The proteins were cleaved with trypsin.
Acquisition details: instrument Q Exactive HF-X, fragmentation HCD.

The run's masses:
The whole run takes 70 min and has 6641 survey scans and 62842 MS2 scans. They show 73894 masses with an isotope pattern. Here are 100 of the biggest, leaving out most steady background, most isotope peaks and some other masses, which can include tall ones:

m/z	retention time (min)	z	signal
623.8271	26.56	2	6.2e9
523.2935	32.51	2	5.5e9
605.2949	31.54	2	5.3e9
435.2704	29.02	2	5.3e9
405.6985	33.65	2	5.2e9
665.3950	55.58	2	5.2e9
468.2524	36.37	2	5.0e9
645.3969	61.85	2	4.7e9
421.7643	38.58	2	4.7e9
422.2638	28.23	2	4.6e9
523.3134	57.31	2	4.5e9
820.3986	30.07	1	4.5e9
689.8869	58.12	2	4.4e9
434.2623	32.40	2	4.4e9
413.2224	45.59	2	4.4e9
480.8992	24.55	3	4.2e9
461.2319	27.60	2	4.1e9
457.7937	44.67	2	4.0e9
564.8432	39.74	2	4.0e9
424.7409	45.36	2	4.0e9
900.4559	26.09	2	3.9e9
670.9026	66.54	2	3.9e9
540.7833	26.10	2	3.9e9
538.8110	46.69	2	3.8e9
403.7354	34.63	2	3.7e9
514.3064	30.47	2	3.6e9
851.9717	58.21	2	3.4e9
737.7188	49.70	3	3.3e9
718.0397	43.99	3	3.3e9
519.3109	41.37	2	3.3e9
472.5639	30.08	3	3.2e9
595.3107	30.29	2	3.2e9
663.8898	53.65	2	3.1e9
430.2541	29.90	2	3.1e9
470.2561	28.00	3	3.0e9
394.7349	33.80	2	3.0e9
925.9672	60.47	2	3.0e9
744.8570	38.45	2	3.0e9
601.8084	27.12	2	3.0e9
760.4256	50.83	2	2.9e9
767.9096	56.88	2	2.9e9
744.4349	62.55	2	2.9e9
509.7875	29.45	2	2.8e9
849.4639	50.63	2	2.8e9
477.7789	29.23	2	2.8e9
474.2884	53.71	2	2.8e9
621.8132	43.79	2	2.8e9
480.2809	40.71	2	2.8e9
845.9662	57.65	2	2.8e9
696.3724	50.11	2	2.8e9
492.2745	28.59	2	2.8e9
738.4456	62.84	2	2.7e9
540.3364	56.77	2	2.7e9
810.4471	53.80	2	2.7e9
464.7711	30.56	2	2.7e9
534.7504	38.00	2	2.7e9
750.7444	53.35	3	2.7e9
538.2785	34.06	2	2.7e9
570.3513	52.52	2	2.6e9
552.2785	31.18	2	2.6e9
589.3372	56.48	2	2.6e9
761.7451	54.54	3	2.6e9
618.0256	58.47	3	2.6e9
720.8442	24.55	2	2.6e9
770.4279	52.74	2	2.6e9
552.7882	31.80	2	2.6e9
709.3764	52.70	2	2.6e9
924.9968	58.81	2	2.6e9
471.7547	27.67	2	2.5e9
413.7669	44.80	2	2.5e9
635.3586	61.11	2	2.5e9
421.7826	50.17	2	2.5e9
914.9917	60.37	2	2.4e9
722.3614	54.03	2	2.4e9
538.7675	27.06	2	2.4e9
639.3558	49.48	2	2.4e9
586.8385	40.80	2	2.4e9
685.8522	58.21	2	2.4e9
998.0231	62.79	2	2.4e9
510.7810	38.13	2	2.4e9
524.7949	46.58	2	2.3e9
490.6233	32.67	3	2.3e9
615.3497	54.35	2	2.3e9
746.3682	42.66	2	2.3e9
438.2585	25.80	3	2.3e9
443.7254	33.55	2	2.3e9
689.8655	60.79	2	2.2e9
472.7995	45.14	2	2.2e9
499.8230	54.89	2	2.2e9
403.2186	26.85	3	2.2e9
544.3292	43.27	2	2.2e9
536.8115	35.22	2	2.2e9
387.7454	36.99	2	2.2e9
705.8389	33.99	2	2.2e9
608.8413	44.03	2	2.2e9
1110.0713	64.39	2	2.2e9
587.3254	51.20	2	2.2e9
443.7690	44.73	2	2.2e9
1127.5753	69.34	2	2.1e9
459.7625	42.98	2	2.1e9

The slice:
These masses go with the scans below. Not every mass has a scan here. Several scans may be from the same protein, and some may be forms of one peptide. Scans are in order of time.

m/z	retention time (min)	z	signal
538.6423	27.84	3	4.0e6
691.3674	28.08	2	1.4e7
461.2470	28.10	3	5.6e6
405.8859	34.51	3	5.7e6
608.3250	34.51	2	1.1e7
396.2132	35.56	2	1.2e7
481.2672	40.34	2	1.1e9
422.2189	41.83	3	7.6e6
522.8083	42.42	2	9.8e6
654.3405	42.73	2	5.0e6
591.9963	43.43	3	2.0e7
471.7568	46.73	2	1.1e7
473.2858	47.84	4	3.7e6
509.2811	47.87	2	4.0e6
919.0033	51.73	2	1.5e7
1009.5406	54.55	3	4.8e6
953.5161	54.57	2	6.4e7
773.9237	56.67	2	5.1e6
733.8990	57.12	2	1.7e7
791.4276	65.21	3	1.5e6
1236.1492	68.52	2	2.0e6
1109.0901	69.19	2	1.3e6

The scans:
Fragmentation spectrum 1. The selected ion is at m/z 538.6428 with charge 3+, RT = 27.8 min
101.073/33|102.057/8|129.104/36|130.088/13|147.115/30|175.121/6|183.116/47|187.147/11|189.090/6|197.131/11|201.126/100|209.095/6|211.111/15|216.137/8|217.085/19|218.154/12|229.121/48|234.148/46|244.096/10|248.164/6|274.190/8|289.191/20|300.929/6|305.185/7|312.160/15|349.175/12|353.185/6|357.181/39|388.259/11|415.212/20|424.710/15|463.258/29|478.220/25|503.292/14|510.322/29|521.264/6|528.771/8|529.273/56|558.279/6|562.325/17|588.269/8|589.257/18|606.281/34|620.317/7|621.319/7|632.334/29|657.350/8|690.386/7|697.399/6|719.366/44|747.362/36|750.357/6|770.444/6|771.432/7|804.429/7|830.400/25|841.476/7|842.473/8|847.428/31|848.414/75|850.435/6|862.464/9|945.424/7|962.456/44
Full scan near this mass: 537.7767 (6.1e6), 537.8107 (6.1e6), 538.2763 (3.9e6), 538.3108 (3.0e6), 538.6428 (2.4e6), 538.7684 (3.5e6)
Peak annotations:
101.073  imm(Q)
102.057  imm(E)
129.104  b2++
130.088  y1-NH3
147.115  y1
248.164  y2
463.258  y4
562.325  y5
690.386  y6
697.399  b6
804.429  y7
Best candidate: KKPVEDLNQVSQTK
ID confidence: good
From: Sigma-70 family RNA polymerase sigma factor (RAK27_06985, A0AAW9JP41)
Looks chimeric with: LDQLQEDSK [z=2] - b2 229.121, y2 234.148, y3 349.175, b3 357.181, y4 478.220, y5 606.281, y6 719.366, y7 847.428, y8 962.456

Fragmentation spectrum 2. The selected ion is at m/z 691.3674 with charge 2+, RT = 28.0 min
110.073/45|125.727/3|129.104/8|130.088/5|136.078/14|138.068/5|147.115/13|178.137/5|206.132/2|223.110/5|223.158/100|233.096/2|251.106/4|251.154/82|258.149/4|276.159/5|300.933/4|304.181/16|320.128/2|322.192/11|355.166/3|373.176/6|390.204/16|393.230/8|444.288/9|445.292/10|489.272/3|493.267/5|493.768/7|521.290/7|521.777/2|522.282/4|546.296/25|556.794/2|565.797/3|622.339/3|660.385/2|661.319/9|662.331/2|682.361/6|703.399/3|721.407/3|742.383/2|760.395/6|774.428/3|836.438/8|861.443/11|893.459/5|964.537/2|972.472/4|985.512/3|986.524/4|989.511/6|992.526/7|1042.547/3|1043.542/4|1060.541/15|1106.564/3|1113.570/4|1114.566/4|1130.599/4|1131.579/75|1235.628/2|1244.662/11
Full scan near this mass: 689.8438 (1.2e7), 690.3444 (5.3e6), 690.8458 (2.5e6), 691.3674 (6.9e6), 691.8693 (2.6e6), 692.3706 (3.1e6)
Peak annotations:
110.073  imm(H)
129.104  y1-H2O
130.088  y1-NH3
147.115  y1
223.158  a2
251.154  b2
258.149  y2-H2O
276.159  y2
304.181  b3-H2O
322.192  b3
373.176  y3-NH3
390.204  y3
393.230  b4
489.272  y4
521.290  b5
546.296  y5
622.339  b6
661.319  y6
682.361  parent-H2O++
703.399  b7-H2O
721.407  b7
742.383  y7-H2O
760.395  y7
836.438  b8
861.443  y8
893.459  b9
964.537  a10
972.472  y9-NH3
989.511  y9
992.526  b10
1060.541  y10
1106.564  b11
1113.570  y11-H2O
1114.566  y11-H2O 13C
1131.579  y11
1235.628  b12
1244.662  y12
Best candidate: HIAAQTVDGVNEK
ID confidence: firm
From: MDR family MFS transporter (RAK27_15305, A0AAW9K8A8)

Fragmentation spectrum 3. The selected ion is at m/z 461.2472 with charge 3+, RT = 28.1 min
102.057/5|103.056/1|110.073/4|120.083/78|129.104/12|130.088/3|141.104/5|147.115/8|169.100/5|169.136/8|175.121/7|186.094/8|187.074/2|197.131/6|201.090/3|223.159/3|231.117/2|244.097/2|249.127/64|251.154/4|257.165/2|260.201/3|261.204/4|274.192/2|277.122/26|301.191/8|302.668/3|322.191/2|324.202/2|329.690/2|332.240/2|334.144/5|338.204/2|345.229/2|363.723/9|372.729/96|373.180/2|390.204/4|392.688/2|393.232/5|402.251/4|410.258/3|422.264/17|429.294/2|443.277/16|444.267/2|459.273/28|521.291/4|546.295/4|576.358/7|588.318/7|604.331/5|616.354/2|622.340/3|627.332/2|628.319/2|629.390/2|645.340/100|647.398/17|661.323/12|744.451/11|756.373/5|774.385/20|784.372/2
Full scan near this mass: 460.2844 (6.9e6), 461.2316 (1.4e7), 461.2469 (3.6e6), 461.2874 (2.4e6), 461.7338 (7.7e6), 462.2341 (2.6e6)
Same neutral mass as scan 2, in a different charge state and at about the same time. Recurring here: that scan's b3, b4, b5, b6, y1, y3, y5 and y6.
Peak annotations:
102.057  imm(E)
110.073  imm(H)
129.104  y1-H2O
130.088  y1-NH3
147.115  y1
223.159  a2
251.154  b2
302.668  b6-H2O++
322.191  b3
373.180  y3-NH3
390.204  y3
393.232  b4
521.291  b5
546.295  y5
604.331  b6-H2O
622.340  b6
661.323  y6
Best candidate: HIAAQTVDGVNEK
ID confidence: good
From: MDR family MFS transporter (RAK27_15305, A0AAW9K8A8)
Looks chimeric with: FEGEGGAVR [z=2] - y1 175.121, y2 274.192, b2 277.122, b3 334.144, y3 345.229, y4 402.251, y5 459.273, y6 588.318, y7 645.340, y8 774.385

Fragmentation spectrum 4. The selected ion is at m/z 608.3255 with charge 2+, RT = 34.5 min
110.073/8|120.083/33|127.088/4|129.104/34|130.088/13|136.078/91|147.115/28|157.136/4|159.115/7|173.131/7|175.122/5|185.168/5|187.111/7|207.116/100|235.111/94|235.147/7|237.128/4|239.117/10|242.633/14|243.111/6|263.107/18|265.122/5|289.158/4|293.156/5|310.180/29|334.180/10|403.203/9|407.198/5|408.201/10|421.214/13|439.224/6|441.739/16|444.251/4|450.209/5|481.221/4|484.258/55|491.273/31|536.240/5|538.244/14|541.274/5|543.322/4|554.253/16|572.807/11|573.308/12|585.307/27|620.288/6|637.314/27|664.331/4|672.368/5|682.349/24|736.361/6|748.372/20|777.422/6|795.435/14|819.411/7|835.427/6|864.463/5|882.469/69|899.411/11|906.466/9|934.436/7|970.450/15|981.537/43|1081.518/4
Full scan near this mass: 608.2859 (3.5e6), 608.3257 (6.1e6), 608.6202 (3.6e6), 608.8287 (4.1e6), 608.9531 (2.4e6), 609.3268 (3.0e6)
Peak annotations:
129.104  y1-H2O
130.088  y1-NH3
136.078  imm(Y)
147.115  y1
159.115  VS-CO internal
187.111  VS internal
207.116  a2
235.111  b2
293.156  y2-NH3
310.180  y2
334.180  b3
403.203  b4-H2O
421.214  b4
439.224  y3
441.739  y7++
444.251  SIKD internal
491.273  y8++
536.240  y4-H2O
554.253  y4
572.807  y9++
573.308  y9++ 13C
682.349  y5
777.422  b7
795.435  y6
864.463  y7-H2O
882.469  y7
906.466  b8
981.537  y8
Best candidate: AYVSIKDEYK
ID confidence: firm
From: ABC transporter ATP-binding protein (RAK27_01075, A0AAW9JYH0)

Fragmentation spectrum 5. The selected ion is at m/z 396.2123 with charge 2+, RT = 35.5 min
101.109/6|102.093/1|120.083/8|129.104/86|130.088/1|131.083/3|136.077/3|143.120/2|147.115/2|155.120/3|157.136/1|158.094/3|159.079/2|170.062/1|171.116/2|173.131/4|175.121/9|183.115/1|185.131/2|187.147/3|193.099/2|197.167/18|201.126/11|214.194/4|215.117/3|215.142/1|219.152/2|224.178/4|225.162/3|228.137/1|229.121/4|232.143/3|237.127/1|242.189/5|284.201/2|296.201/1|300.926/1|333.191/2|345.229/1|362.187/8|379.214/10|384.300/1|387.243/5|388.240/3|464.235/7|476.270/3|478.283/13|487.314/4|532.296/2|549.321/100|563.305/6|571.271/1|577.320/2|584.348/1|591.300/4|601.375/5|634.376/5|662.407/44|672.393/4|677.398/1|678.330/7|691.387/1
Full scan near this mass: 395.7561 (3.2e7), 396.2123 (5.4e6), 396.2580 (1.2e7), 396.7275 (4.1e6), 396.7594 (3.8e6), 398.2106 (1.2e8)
Peak annotations:
158.094  y1-NH3
173.131  a2
175.121  y1
183.115  b2-H2O
201.126  b2
215.117  y2-NH3
232.143  y2
345.229  y3
476.270  y4
591.300  y5
678.330  y6
Best candidate: LSDMIGR
ID confidence: good
From: MDR family MFS transporter (RAK27_15305, A0AAW9K8A8)
Looks chimeric with: KIAVFGR [z=2] - b2 242.189, y3 379.214, y4 478.283, y5 549.321, y6 662.407

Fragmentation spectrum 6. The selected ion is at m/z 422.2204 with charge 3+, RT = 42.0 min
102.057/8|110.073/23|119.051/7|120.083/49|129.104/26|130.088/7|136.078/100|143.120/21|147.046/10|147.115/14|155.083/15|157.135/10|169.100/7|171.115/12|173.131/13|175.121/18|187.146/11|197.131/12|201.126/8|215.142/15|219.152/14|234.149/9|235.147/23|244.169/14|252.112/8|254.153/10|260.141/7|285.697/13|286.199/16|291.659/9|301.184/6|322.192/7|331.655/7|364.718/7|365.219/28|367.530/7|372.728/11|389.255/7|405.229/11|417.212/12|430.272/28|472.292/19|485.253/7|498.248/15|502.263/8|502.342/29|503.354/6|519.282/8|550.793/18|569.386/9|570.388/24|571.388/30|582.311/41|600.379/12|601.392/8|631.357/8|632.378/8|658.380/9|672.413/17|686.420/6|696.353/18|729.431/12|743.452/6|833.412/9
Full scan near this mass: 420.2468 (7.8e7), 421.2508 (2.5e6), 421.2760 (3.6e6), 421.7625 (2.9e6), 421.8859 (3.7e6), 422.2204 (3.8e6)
Peak annotations:
110.073  imm(H)
120.083  imm(F)
136.078  imm(Y)
175.121  y1
291.659  y4++
322.192  y2
367.530  y9+++
405.229  PGIH internal
417.212  y6++
485.253  y3
502.263  y8++
550.793  y9++
582.311  y4
696.353  y5
833.412  y6
Best candidate: YPGIHNPYFR selected as M+1
ID confidence: firm
From: LURP-one-related family protein (RAK27_02855, A0AAW9JVC4)

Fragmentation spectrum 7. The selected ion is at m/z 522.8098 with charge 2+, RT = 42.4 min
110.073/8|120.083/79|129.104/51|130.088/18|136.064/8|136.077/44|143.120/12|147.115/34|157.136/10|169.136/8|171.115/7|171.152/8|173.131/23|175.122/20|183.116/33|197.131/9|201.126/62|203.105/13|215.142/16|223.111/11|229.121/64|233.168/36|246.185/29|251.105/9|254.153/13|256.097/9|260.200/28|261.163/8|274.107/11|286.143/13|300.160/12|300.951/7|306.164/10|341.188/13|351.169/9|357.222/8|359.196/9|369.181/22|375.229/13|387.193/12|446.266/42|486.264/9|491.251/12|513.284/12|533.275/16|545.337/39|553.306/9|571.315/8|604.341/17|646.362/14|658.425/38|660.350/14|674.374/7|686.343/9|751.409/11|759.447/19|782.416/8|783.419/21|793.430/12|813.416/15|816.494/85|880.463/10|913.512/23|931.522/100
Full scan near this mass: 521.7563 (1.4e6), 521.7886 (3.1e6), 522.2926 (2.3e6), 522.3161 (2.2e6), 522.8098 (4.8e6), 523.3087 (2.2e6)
Peak annotations:
129.104  y1-H2O
130.088  y1-NH3
143.120  VA-CO internal
147.115  y1
171.115  VA internal
197.131  TL-H2O internal
201.126  a2
215.142  TL internal
229.121  b2
246.185  y2
256.097  DGT-H2O internal
274.107  DGT internal
286.143  b3
300.160  VAE internal
357.222  y3-H2O
359.196  a4
369.181  b4-H2O
375.229  y3
387.193  b4
446.266  y4
545.337  y5
658.425  y6
816.494  y8
913.512  y9-H2O
931.522  y9
Best candidate: IDGTLVAEVK
ID confidence: firm
From: LURP-one-related family protein (RAK27_02855, A0AAW9JVC4)

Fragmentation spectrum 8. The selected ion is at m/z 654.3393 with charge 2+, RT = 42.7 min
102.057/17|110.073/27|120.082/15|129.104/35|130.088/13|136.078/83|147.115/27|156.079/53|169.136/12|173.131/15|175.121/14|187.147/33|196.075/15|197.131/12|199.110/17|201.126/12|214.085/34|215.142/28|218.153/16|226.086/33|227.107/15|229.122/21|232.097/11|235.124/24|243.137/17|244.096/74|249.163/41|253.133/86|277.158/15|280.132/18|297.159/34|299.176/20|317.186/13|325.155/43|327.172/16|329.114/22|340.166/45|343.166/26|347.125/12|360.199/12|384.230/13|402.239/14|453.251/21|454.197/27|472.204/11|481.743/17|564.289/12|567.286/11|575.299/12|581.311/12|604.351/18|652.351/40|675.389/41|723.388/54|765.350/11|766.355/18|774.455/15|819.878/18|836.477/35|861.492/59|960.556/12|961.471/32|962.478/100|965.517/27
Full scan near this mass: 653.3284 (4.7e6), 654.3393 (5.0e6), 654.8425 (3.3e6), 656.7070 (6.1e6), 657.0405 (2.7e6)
Peak annotations:
102.057  a1
110.073  imm(H)
156.079  y1
226.086  b2-H2O
235.124  y2-H2O
244.096  b2
253.133  y2
325.155  b3-H2O
340.166  y3
343.166  b3
384.230  LAAQ internal
453.251  y4
454.197  b4-H2O
564.289  y5-NH3
567.286  b5-H2O
581.311  y5
652.351  y6
723.388  y7
836.477  y8
965.517  y9
Best candidate: ENVELAAQISPH
ID confidence: firm
From: ABC transporter ATP-binding protein (RAK27_01075, A0AAW9JYH0)

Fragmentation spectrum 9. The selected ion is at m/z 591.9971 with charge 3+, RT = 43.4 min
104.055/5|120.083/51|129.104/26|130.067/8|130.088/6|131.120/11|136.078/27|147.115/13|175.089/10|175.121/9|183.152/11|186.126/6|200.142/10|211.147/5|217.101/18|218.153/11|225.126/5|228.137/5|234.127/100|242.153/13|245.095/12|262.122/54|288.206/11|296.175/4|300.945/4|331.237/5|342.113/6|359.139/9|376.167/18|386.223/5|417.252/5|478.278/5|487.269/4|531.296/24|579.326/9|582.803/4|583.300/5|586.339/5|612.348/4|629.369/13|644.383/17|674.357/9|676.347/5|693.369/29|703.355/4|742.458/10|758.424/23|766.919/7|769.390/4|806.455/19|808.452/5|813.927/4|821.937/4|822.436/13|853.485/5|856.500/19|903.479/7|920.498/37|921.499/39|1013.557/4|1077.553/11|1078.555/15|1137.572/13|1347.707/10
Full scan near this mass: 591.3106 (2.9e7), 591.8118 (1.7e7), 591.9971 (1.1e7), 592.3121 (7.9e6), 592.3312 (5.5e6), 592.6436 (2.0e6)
Peak annotations:
136.078  imm(Y)
175.121  y1
225.126  b2-NH3
242.153  b2
288.206  y2
417.252  y3
531.296  y4
644.383  y5
674.357  y11++
758.424  y6
766.919  y13++
821.937  y14-H2O++
822.436  y14-NH3++
853.485  b8
903.479  y7-H2O
921.499  y7
1137.572  y9
1347.707  y11
Best candidate: IQGKPISEYNLNELR
ID confidence: firm
From: ABC-type quaternary amine transporter (RAK27_00115, A0AAW9JN92)
Looks chimeric with: NFNINTM[Oxidation]LAK [z=2] - y1 147.115, y2 218.153, b2 262.122, y3 331.237, b3 376.167, y4 478.278, y5 579.326, y6 693.369, y7 806.455, y8 920.498

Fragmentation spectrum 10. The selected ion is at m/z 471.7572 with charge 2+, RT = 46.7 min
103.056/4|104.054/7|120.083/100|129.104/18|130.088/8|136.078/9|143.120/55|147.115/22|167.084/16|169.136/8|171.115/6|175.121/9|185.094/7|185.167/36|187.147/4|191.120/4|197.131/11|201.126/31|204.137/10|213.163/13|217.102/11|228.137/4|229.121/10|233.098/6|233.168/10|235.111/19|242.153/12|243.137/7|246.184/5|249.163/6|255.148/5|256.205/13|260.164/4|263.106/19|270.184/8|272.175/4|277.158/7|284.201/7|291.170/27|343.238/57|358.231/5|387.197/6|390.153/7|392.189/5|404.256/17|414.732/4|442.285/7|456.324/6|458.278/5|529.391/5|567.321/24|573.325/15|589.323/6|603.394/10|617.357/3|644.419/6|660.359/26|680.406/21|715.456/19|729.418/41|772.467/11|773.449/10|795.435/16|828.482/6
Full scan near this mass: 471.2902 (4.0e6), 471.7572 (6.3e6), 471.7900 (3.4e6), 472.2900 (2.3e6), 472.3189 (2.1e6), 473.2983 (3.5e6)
Peak annotations:
120.083  imm(F)
129.104  y1-H2O
130.088  y1-NH3
136.078  imm(Y)
147.115  y1
204.137  y2
235.111  a2
263.106  b2
291.170  y3
392.189  DIY internal
404.256  y4
567.321  y5
680.406  y6
795.435  y7
Best candidate: FDIYLSGK
ID confidence: firm
From: LURP-one-related family protein (RAK27_02855, A0AAW9JVC4)
Looks chimeric with: IVGVMGIPR [z=2] - y1 175.121, b2 213.163, b3 270.184, y2 272.175, y4 442.285, y5 573.325, y7 729.418, y8 828.482

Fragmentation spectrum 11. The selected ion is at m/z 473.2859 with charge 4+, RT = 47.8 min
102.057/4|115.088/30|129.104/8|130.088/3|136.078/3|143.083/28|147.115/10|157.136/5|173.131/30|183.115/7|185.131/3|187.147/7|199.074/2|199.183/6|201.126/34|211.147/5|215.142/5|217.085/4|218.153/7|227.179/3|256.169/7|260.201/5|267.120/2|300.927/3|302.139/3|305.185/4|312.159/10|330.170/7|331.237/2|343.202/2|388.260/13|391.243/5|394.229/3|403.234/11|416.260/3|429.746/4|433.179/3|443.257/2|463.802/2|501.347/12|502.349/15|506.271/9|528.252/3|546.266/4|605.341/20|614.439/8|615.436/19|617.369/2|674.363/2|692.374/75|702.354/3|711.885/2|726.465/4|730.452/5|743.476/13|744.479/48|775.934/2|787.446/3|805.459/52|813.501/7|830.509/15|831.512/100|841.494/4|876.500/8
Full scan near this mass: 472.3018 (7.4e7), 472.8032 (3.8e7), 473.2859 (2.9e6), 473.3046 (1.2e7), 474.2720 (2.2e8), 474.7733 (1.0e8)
Peak annotations:
102.057  imm(E)
129.104  y1-H2O
130.088  y1-NH3
136.078  imm(Y)
147.115  y1
199.183  a2
201.126  y4-NH3++
227.179  b2
305.185  y3
711.885  y13++
775.934  y14++
Best candidate: IIIKDEAGKDIYLITGK
ID confidence: tentative
From: LURP-one-related family protein (RAK27_02855, A0AAW9JVC4), if the peptide is right
Looks chimeric with: AALSVDMLK [z=2] - b2 143.083, b3 256.169, y2 260.201, b4 343.202, y3 391.243, y4 506.271, y5 605.341, y6 692.374, y7 805.459, y8 876.500

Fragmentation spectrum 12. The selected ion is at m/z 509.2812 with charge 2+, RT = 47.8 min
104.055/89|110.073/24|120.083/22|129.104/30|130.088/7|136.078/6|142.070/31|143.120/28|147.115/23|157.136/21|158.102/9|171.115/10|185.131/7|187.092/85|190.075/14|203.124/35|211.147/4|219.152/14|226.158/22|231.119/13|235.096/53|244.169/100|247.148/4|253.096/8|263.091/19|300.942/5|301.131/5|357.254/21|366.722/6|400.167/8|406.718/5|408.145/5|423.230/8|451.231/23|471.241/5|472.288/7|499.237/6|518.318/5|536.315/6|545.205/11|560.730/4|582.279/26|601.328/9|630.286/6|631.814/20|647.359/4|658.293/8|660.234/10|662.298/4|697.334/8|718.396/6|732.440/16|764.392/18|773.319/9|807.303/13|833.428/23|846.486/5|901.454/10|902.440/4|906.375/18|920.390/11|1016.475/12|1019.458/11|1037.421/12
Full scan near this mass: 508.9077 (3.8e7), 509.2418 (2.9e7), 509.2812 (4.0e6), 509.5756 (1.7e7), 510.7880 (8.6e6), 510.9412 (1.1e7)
Peak annotations:
104.055  imm(M)
157.136  a2
185.131  b2
518.318  y4
647.359  y5
718.396  y6
833.428  y7
Best candidate: ALDAEMVLR
ID confidence: fair
From: ABC transporter ATP-binding protein (RAK27_01075, A0AAW9JYH0), if the peptide is right

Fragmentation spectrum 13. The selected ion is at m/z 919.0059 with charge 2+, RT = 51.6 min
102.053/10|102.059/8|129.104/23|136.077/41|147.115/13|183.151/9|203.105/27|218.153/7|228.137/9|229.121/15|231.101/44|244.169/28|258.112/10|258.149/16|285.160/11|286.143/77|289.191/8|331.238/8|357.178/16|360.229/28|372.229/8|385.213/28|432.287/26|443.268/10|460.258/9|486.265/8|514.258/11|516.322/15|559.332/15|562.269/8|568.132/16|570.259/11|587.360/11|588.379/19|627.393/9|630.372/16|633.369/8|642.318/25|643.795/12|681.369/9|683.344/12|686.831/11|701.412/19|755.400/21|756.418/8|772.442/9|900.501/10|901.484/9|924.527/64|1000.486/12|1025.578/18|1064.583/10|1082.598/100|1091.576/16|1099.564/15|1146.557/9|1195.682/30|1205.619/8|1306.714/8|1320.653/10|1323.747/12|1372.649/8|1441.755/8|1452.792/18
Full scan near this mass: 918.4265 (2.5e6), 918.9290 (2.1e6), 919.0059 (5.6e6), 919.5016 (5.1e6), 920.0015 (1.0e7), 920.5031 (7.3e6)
Peak annotations:
129.104  y1-H2O
147.115  y1
229.121  VE internal
244.169  y2
258.112  EQ internal
258.149  a3
286.143  b3
372.229  y3
385.213  b4
443.268  y4
486.265  a5
514.258  b5
627.393  y6
642.318  b6
755.400  b7
924.527  y9
1025.578  y10
1064.583  y11-H2O
1082.598  y11
1195.682  y12
1306.714  y13-NH3
1323.747  y13
1452.792  y14
Best candidate: DGLVEQIGTPAELAAQPK
ID confidence: firm
From: ABC-type quaternary amine transporter (RAK27_00115, A0AAW9JN92)
Looks chimeric with: NLGIQTIVAATESGHTAR [z=2] - b2 228.137, b3 285.160, y10 1000.486, y11 1099.564, y14 1441.755

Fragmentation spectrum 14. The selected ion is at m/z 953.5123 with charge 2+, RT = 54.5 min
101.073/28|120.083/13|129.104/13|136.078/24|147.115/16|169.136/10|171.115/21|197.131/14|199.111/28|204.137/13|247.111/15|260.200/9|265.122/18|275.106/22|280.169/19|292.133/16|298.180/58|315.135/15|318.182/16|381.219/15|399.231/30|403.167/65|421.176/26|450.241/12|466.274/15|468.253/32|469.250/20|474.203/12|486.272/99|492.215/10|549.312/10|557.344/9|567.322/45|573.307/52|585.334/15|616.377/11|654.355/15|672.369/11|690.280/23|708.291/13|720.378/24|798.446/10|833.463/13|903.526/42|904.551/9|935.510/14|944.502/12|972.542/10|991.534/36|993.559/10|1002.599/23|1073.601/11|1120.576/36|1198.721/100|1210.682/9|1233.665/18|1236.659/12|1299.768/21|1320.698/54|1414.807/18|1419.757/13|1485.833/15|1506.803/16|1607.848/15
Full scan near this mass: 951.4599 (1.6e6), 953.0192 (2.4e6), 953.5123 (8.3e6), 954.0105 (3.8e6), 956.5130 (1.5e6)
Peak annotations:
101.073  imm(Q)
129.104  y1-H2O
136.078  imm(Y)
147.115  y1
260.200  y2
265.122  a2
275.106  b2-H2O
315.135  QAD internal
403.167  b3-H2O
421.176  b3
474.203  b4-H2O
492.215  b4
616.377  y5
690.280  b6-H2O
708.291  b6
798.446  y15-H2O++
903.526  y8
944.502  parent-H2O++
1002.599  y9
1198.721  y11
1299.768  y12
1414.807  y13
1485.833  y14
Best candidate: EYQADTPVVSSLNLEIK
ID confidence: good
From: ABC-type quaternary amine transporter (RAK27_00115, A0AAW9JN92)
Looks chimeric with: TPVTSVSIEGTLFSPANGK [z=2] - b2 199.111, y2 204.137, b3 298.180, y3 318.182, b4 399.231, y5 486.272, y6 573.307, b6 585.334, b7 672.369, y7 720.378, y8 833.463, y10 991.534, y11 1120.576, y12 1233.665, y13 1320.698, b14 1419.757, y15 1506.803, y16 1607.848

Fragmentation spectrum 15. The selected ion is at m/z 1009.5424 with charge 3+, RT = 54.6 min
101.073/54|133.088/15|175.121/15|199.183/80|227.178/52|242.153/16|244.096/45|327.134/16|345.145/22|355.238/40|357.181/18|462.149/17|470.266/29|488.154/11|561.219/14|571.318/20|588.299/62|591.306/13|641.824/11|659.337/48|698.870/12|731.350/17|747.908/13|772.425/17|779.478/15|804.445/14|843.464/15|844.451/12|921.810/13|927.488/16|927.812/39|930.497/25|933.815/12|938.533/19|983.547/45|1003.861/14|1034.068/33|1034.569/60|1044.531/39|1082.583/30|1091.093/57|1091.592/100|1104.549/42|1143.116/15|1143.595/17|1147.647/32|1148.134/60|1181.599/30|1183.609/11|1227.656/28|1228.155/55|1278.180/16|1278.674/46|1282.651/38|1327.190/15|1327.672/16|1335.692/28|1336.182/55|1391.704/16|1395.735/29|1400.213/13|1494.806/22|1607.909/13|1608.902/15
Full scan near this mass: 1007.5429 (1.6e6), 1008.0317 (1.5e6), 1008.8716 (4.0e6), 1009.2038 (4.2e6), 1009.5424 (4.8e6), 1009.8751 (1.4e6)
Peak annotations:
101.073  imm(Q)
175.121  y1
199.183  a2
227.178  b2
242.153  LQ internal
244.096  QD internal
327.134  QDT-H2O internal
345.145  QDT internal
355.238  b3
357.181  LQD internal
470.266  b4
571.318  b5
588.299  y5
591.306  y11++
641.824  y12++
659.337  y6
731.350  b6
747.908  y14++
772.425  y7
804.445  y15++
843.464  y8
930.497  y9
983.547  y19++
1034.068  y20++
1034.569  y20++ 13C
1044.531  y10
1082.583  y21-NH3++
1091.093  y21++
1091.592  b20++
1147.647  y22++
1181.599  y11
1227.656  y23++
1228.155  y23++ 13C
1278.180  y24++
1278.674  y24++ 13C
1282.651  y12
1327.190  y25-NH3++
1335.692  y25++
1336.182  y25++ 13C
1395.735  y13
1494.806  y14
1607.909  y15
1608.902  y15 13C
Best candidate: LLQDTC[Carbamidomethyl]LNTGTTVIVITHNSAIAPMANR selected as M+2
ID confidence: good
Other candidates: LLQDTC[Carbamidomethyl]LN[Deamidated]TGTTVIVITHNSAIAPMANR selected as M+1 (speculative)
The 1 Da shift has two readings: isotope or deamidation.
From: ABC transporter ATP-binding protein (RAK27_01075, A0AAW9JYH0)

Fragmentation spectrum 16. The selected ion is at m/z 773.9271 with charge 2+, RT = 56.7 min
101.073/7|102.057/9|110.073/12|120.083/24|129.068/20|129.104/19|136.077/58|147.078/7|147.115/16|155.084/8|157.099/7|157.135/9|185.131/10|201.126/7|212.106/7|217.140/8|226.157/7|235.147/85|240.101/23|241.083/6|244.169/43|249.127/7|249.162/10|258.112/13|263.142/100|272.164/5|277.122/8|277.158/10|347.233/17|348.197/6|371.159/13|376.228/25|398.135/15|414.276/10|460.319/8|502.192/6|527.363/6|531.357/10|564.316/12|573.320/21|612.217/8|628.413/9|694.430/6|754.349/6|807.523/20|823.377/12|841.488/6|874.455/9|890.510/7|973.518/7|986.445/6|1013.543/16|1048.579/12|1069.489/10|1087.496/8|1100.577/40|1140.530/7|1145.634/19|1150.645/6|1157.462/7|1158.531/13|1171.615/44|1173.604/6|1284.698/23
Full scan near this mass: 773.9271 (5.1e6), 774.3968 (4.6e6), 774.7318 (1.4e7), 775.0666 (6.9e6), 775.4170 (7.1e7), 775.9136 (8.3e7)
Peak annotations:
120.083  imm(F)
129.104  y1-H2O
136.077  imm(Y)
147.115  y1
157.135  LA-CO internal
185.131  LA internal
201.126  LS internal
235.147  a2
249.162  YL-CO internal
263.142  b2
272.164  LAS internal
277.158  YL internal
347.233  y3
348.197  YLA internal
376.228  b3
460.319  y4
531.357  y5
841.488  y7
1013.543  y9
1100.577  y10
1171.615  y11
1284.698  y12
Best candidate: VYLASGDFYALSIK
ID confidence: good
From: LURP-one-related family protein (RAK27_02855, A0AAW9JVC4)

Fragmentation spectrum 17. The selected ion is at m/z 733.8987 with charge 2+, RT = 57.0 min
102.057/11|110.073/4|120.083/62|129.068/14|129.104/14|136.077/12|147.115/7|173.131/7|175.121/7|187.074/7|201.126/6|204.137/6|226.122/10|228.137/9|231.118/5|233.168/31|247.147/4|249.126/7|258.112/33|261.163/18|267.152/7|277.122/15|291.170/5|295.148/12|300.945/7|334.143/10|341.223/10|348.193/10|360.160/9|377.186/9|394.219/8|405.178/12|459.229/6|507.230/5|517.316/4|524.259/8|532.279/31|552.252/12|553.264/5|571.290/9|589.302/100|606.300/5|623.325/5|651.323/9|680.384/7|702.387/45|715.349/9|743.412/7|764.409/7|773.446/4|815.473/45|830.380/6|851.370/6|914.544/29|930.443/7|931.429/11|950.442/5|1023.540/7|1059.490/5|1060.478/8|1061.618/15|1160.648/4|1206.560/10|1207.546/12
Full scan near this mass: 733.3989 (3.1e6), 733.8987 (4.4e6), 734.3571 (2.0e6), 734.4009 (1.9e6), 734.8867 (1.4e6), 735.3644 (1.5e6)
Peak annotations:
102.057  imm(E)
120.083  imm(F)
129.068  b2
129.104  y1-H2O
147.115  y1
187.074  GE internal
204.137  y2
247.147  FV internal
249.126  EF-CO internal
258.112  b3
267.152  FF-CO internal
277.122  EF internal
291.170  y3
295.148  FF internal
334.143  GEF internal
348.193  y4
377.186  a4
394.219  FFV internal
405.178  b4
524.259  a5
532.279  y6
552.252  b5
571.290  y7-H2O
589.302  y7
623.325  a6
651.323  b6
702.387  y8
764.409  b7
815.473  y9
914.544  y10
1061.618  y11
Best candidate: AGEFFVLIGPSGSGK selected as M+1
ID confidence: firm
From: ABC-type quaternary amine transporter (RAK27_00115, A0AAW9JN92)

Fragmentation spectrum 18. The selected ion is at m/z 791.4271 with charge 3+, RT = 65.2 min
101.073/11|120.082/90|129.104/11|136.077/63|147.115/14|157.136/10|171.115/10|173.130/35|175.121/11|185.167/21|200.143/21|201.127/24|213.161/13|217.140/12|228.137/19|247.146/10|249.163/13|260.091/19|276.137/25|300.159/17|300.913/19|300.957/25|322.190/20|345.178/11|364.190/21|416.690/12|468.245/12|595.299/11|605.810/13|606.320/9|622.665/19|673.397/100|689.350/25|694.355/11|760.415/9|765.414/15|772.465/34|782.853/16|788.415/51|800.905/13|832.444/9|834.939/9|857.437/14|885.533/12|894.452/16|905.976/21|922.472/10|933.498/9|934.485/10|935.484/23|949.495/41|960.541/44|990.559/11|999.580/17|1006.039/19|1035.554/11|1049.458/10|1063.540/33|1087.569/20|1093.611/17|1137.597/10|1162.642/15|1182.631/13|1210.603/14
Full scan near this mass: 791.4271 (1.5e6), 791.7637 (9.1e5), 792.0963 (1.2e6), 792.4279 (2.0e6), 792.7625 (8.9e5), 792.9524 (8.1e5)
Peak annotations:
101.073  imm(Q)
120.082  imm(F)
129.104  y1-H2O
136.077  b2++
147.115  y1
185.167  LV-CO internal
200.143  NL-CO internal
213.161  LV internal
228.137  NL internal
247.146  FV internal
276.137  FQ internal
345.178  b6++
468.245  b8++
605.810  b10++
673.397  y6
689.350  b6
760.415  a7
772.465  y7
788.415  b7
800.905  b13++
885.533  y8
935.484  b8
999.580  y9
1035.554  a9
1063.540  b9
1162.642  y10
1210.603  b10
Best candidate: RNDVGFVFQFYNLVPNLTTK
ID confidence: firm
From: ABC transporter ATP-binding protein (RAK27_01075, A0AAW9JYH0)

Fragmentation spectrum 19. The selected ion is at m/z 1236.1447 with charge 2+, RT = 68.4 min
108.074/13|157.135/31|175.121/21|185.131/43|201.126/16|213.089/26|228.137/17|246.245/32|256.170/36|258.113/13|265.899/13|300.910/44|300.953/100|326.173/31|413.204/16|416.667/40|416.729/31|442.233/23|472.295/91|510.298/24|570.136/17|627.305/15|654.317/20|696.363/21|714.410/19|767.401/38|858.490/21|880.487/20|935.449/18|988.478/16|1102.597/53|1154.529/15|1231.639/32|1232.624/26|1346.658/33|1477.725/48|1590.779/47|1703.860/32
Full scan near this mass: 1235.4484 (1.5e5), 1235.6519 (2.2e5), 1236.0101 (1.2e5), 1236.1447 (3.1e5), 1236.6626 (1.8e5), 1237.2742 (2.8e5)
Peak annotations:
157.135  a2
175.121  y1
185.131  b2
201.126  IS internal
213.089  DP internal
256.170  b3
326.173  PDI internal
413.204  DPIS internal
442.233  b5
472.295  y4
654.317  b7
767.401  b8
858.490  y8
880.487  b9
1102.597  y10
1231.639  y11
1346.658  y12
1477.725  y13
1590.779  y14
1703.860  y15
Best candidate: ALAADPDIILMDEPFSALDPISR selected as M+1
ID confidence: firm
From: ABC-type quaternary amine transporter (RAK27_00115, A0AAW9JN92)

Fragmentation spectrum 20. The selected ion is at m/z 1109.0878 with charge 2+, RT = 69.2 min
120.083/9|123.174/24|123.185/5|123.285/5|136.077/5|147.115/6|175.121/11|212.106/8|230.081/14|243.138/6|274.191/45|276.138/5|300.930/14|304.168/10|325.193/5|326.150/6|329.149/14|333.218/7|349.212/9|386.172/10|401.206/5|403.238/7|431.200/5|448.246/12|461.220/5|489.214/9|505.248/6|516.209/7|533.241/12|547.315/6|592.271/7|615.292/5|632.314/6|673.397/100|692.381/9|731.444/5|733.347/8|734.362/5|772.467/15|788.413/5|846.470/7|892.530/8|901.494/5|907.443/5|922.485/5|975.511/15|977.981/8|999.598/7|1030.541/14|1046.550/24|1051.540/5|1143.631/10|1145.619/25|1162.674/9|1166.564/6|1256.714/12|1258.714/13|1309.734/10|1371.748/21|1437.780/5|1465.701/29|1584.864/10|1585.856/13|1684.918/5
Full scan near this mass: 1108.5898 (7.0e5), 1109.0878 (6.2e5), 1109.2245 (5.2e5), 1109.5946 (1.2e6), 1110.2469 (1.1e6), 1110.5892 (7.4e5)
Peak annotations:
120.083  imm(F)
136.077  imm(Y)
147.115  y1
230.081  b2
304.168  VGF internal
325.193  PNL internal
329.149  b3
349.212  y3
386.172  b4
403.238  VGFV internal
505.248  a5
533.241  b5
615.292  b6-NH3
632.314  b6
673.397  y6
772.467  y7
907.443  b8
999.598  y9
1309.734  y11
1437.780  y12
1584.864  y13
1585.856  y13 13C
Best candidate: NDVGFVFQFYNLVPNLTTK selected as M+1
ID confidence: firm
From: ABC transporter ATP-binding protein (RAK27_01075, A0AAW9JYH0)

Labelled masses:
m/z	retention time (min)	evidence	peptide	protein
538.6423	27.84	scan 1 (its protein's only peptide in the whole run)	KKPVEDLNQVSQTK	Sigma-70 family RNA polymerase sigma factor (A0AAW9JP41) (rests on one peptide)
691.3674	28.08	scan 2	HIAAQTVDGVNEK	MDR family MFS transporter (A0AAW9K8A8)
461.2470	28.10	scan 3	HIAAQTVDGVNEK	MDR family MFS transporter (A0AAW9K8A8)
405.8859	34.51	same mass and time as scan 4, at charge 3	AYVSIKDEYK	ABC transporter ATP-binding protein (A0AAW9JYH0)
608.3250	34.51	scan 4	AYVSIKDEYK	ABC transporter ATP-binding protein (A0AAW9JYH0)
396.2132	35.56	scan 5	LSDMIGR	MDR family MFS transporter (A0AAW9K8A8)
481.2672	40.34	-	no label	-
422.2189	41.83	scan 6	YPGIHNPYFR selected as M+1	LURP-one-related family protein (A0AAW9JVC4)
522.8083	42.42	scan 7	IDGTLVAEVK	LURP-one-related family protein (A0AAW9JVC4)
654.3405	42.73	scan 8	ENVELAAQISPH	ABC transporter ATP-binding protein (A0AAW9JYH0)
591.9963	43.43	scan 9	IQGKPISEYNLNELR	ABC-type quaternary amine transporter (A0AAW9JN92)
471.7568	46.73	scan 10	FDIYLSGK	LURP-one-related family protein (A0AAW9JVC4)
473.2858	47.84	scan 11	IIIKDEAGKDIYLITGK (uncertain)	LURP-one-related family protein (A0AAW9JVC4), if the peptide is right
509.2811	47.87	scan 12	ALDAEMVLR (uncertain)	ABC transporter ATP-binding protein (A0AAW9JYH0), if the peptide is right
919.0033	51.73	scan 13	DGLVEQIGTPAELAAQPK	ABC-type quaternary amine transporter (A0AAW9JN92)
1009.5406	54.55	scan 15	LLQDTC[Carbamidomethyl]LNTGTTVIVITHNSAIAPMANR selected as M+2	ABC transporter ATP-binding protein (A0AAW9JYH0)
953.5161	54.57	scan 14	EYQADTPVVSSLNLEIK	ABC-type quaternary amine transporter (A0AAW9JN92)
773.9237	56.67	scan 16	VYLASGDFYALSIK	LURP-one-related family protein (A0AAW9JVC4)
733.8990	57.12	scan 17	AGEFFVLIGPSGSGK selected as M+1	ABC-type quaternary amine transporter (A0AAW9JN92)
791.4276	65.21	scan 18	RNDVGFVFQFYNLVPNLTTK	ABC transporter ATP-binding protein (A0AAW9JYH0)
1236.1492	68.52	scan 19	ALAADPDIILMDEPFSALDPISR selected as M+1	ABC-type quaternary amine transporter (A0AAW9JN92)
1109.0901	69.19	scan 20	NDVGFVFQFYNLVPNLTTK selected as M+1	ABC transporter ATP-binding protein (A0AAW9JYH0)

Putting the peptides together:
- Scans 2, 3 and 5: 2 peptides of MDR family MFS transporter (RAK27_15305, A0AAW9K8A8). These scans cover residues 69-75 and 422-434 of its 494 residues.
- Scans 4, 8, 15, 18 and 20: 5 peptides of ABC transporter ATP-binding protein (RAK27_01075, A0AAW9JYH0). These scans cover residues 2-11, 84-115 and 180-207 of its 233 residues. Scan 12 may belong here too.
- Scans 6, 7, 10 and 16: 4 peptides of LURP-one-related family protein (RAK27_02855, A0AAW9JVC4). These scans cover residues 46-55, 65-72, 80-89 and 121-134 of its 169 residues. Scan 11 may belong here too.
- Scans 9, 13, 14, 17 and 19: 5 peptides of ABC-type quaternary amine transporter (RAK27_00115, A0AAW9JN92). These scans cover residues 10-41, 61-75, 150-172 and 212-229 of its 328 residues.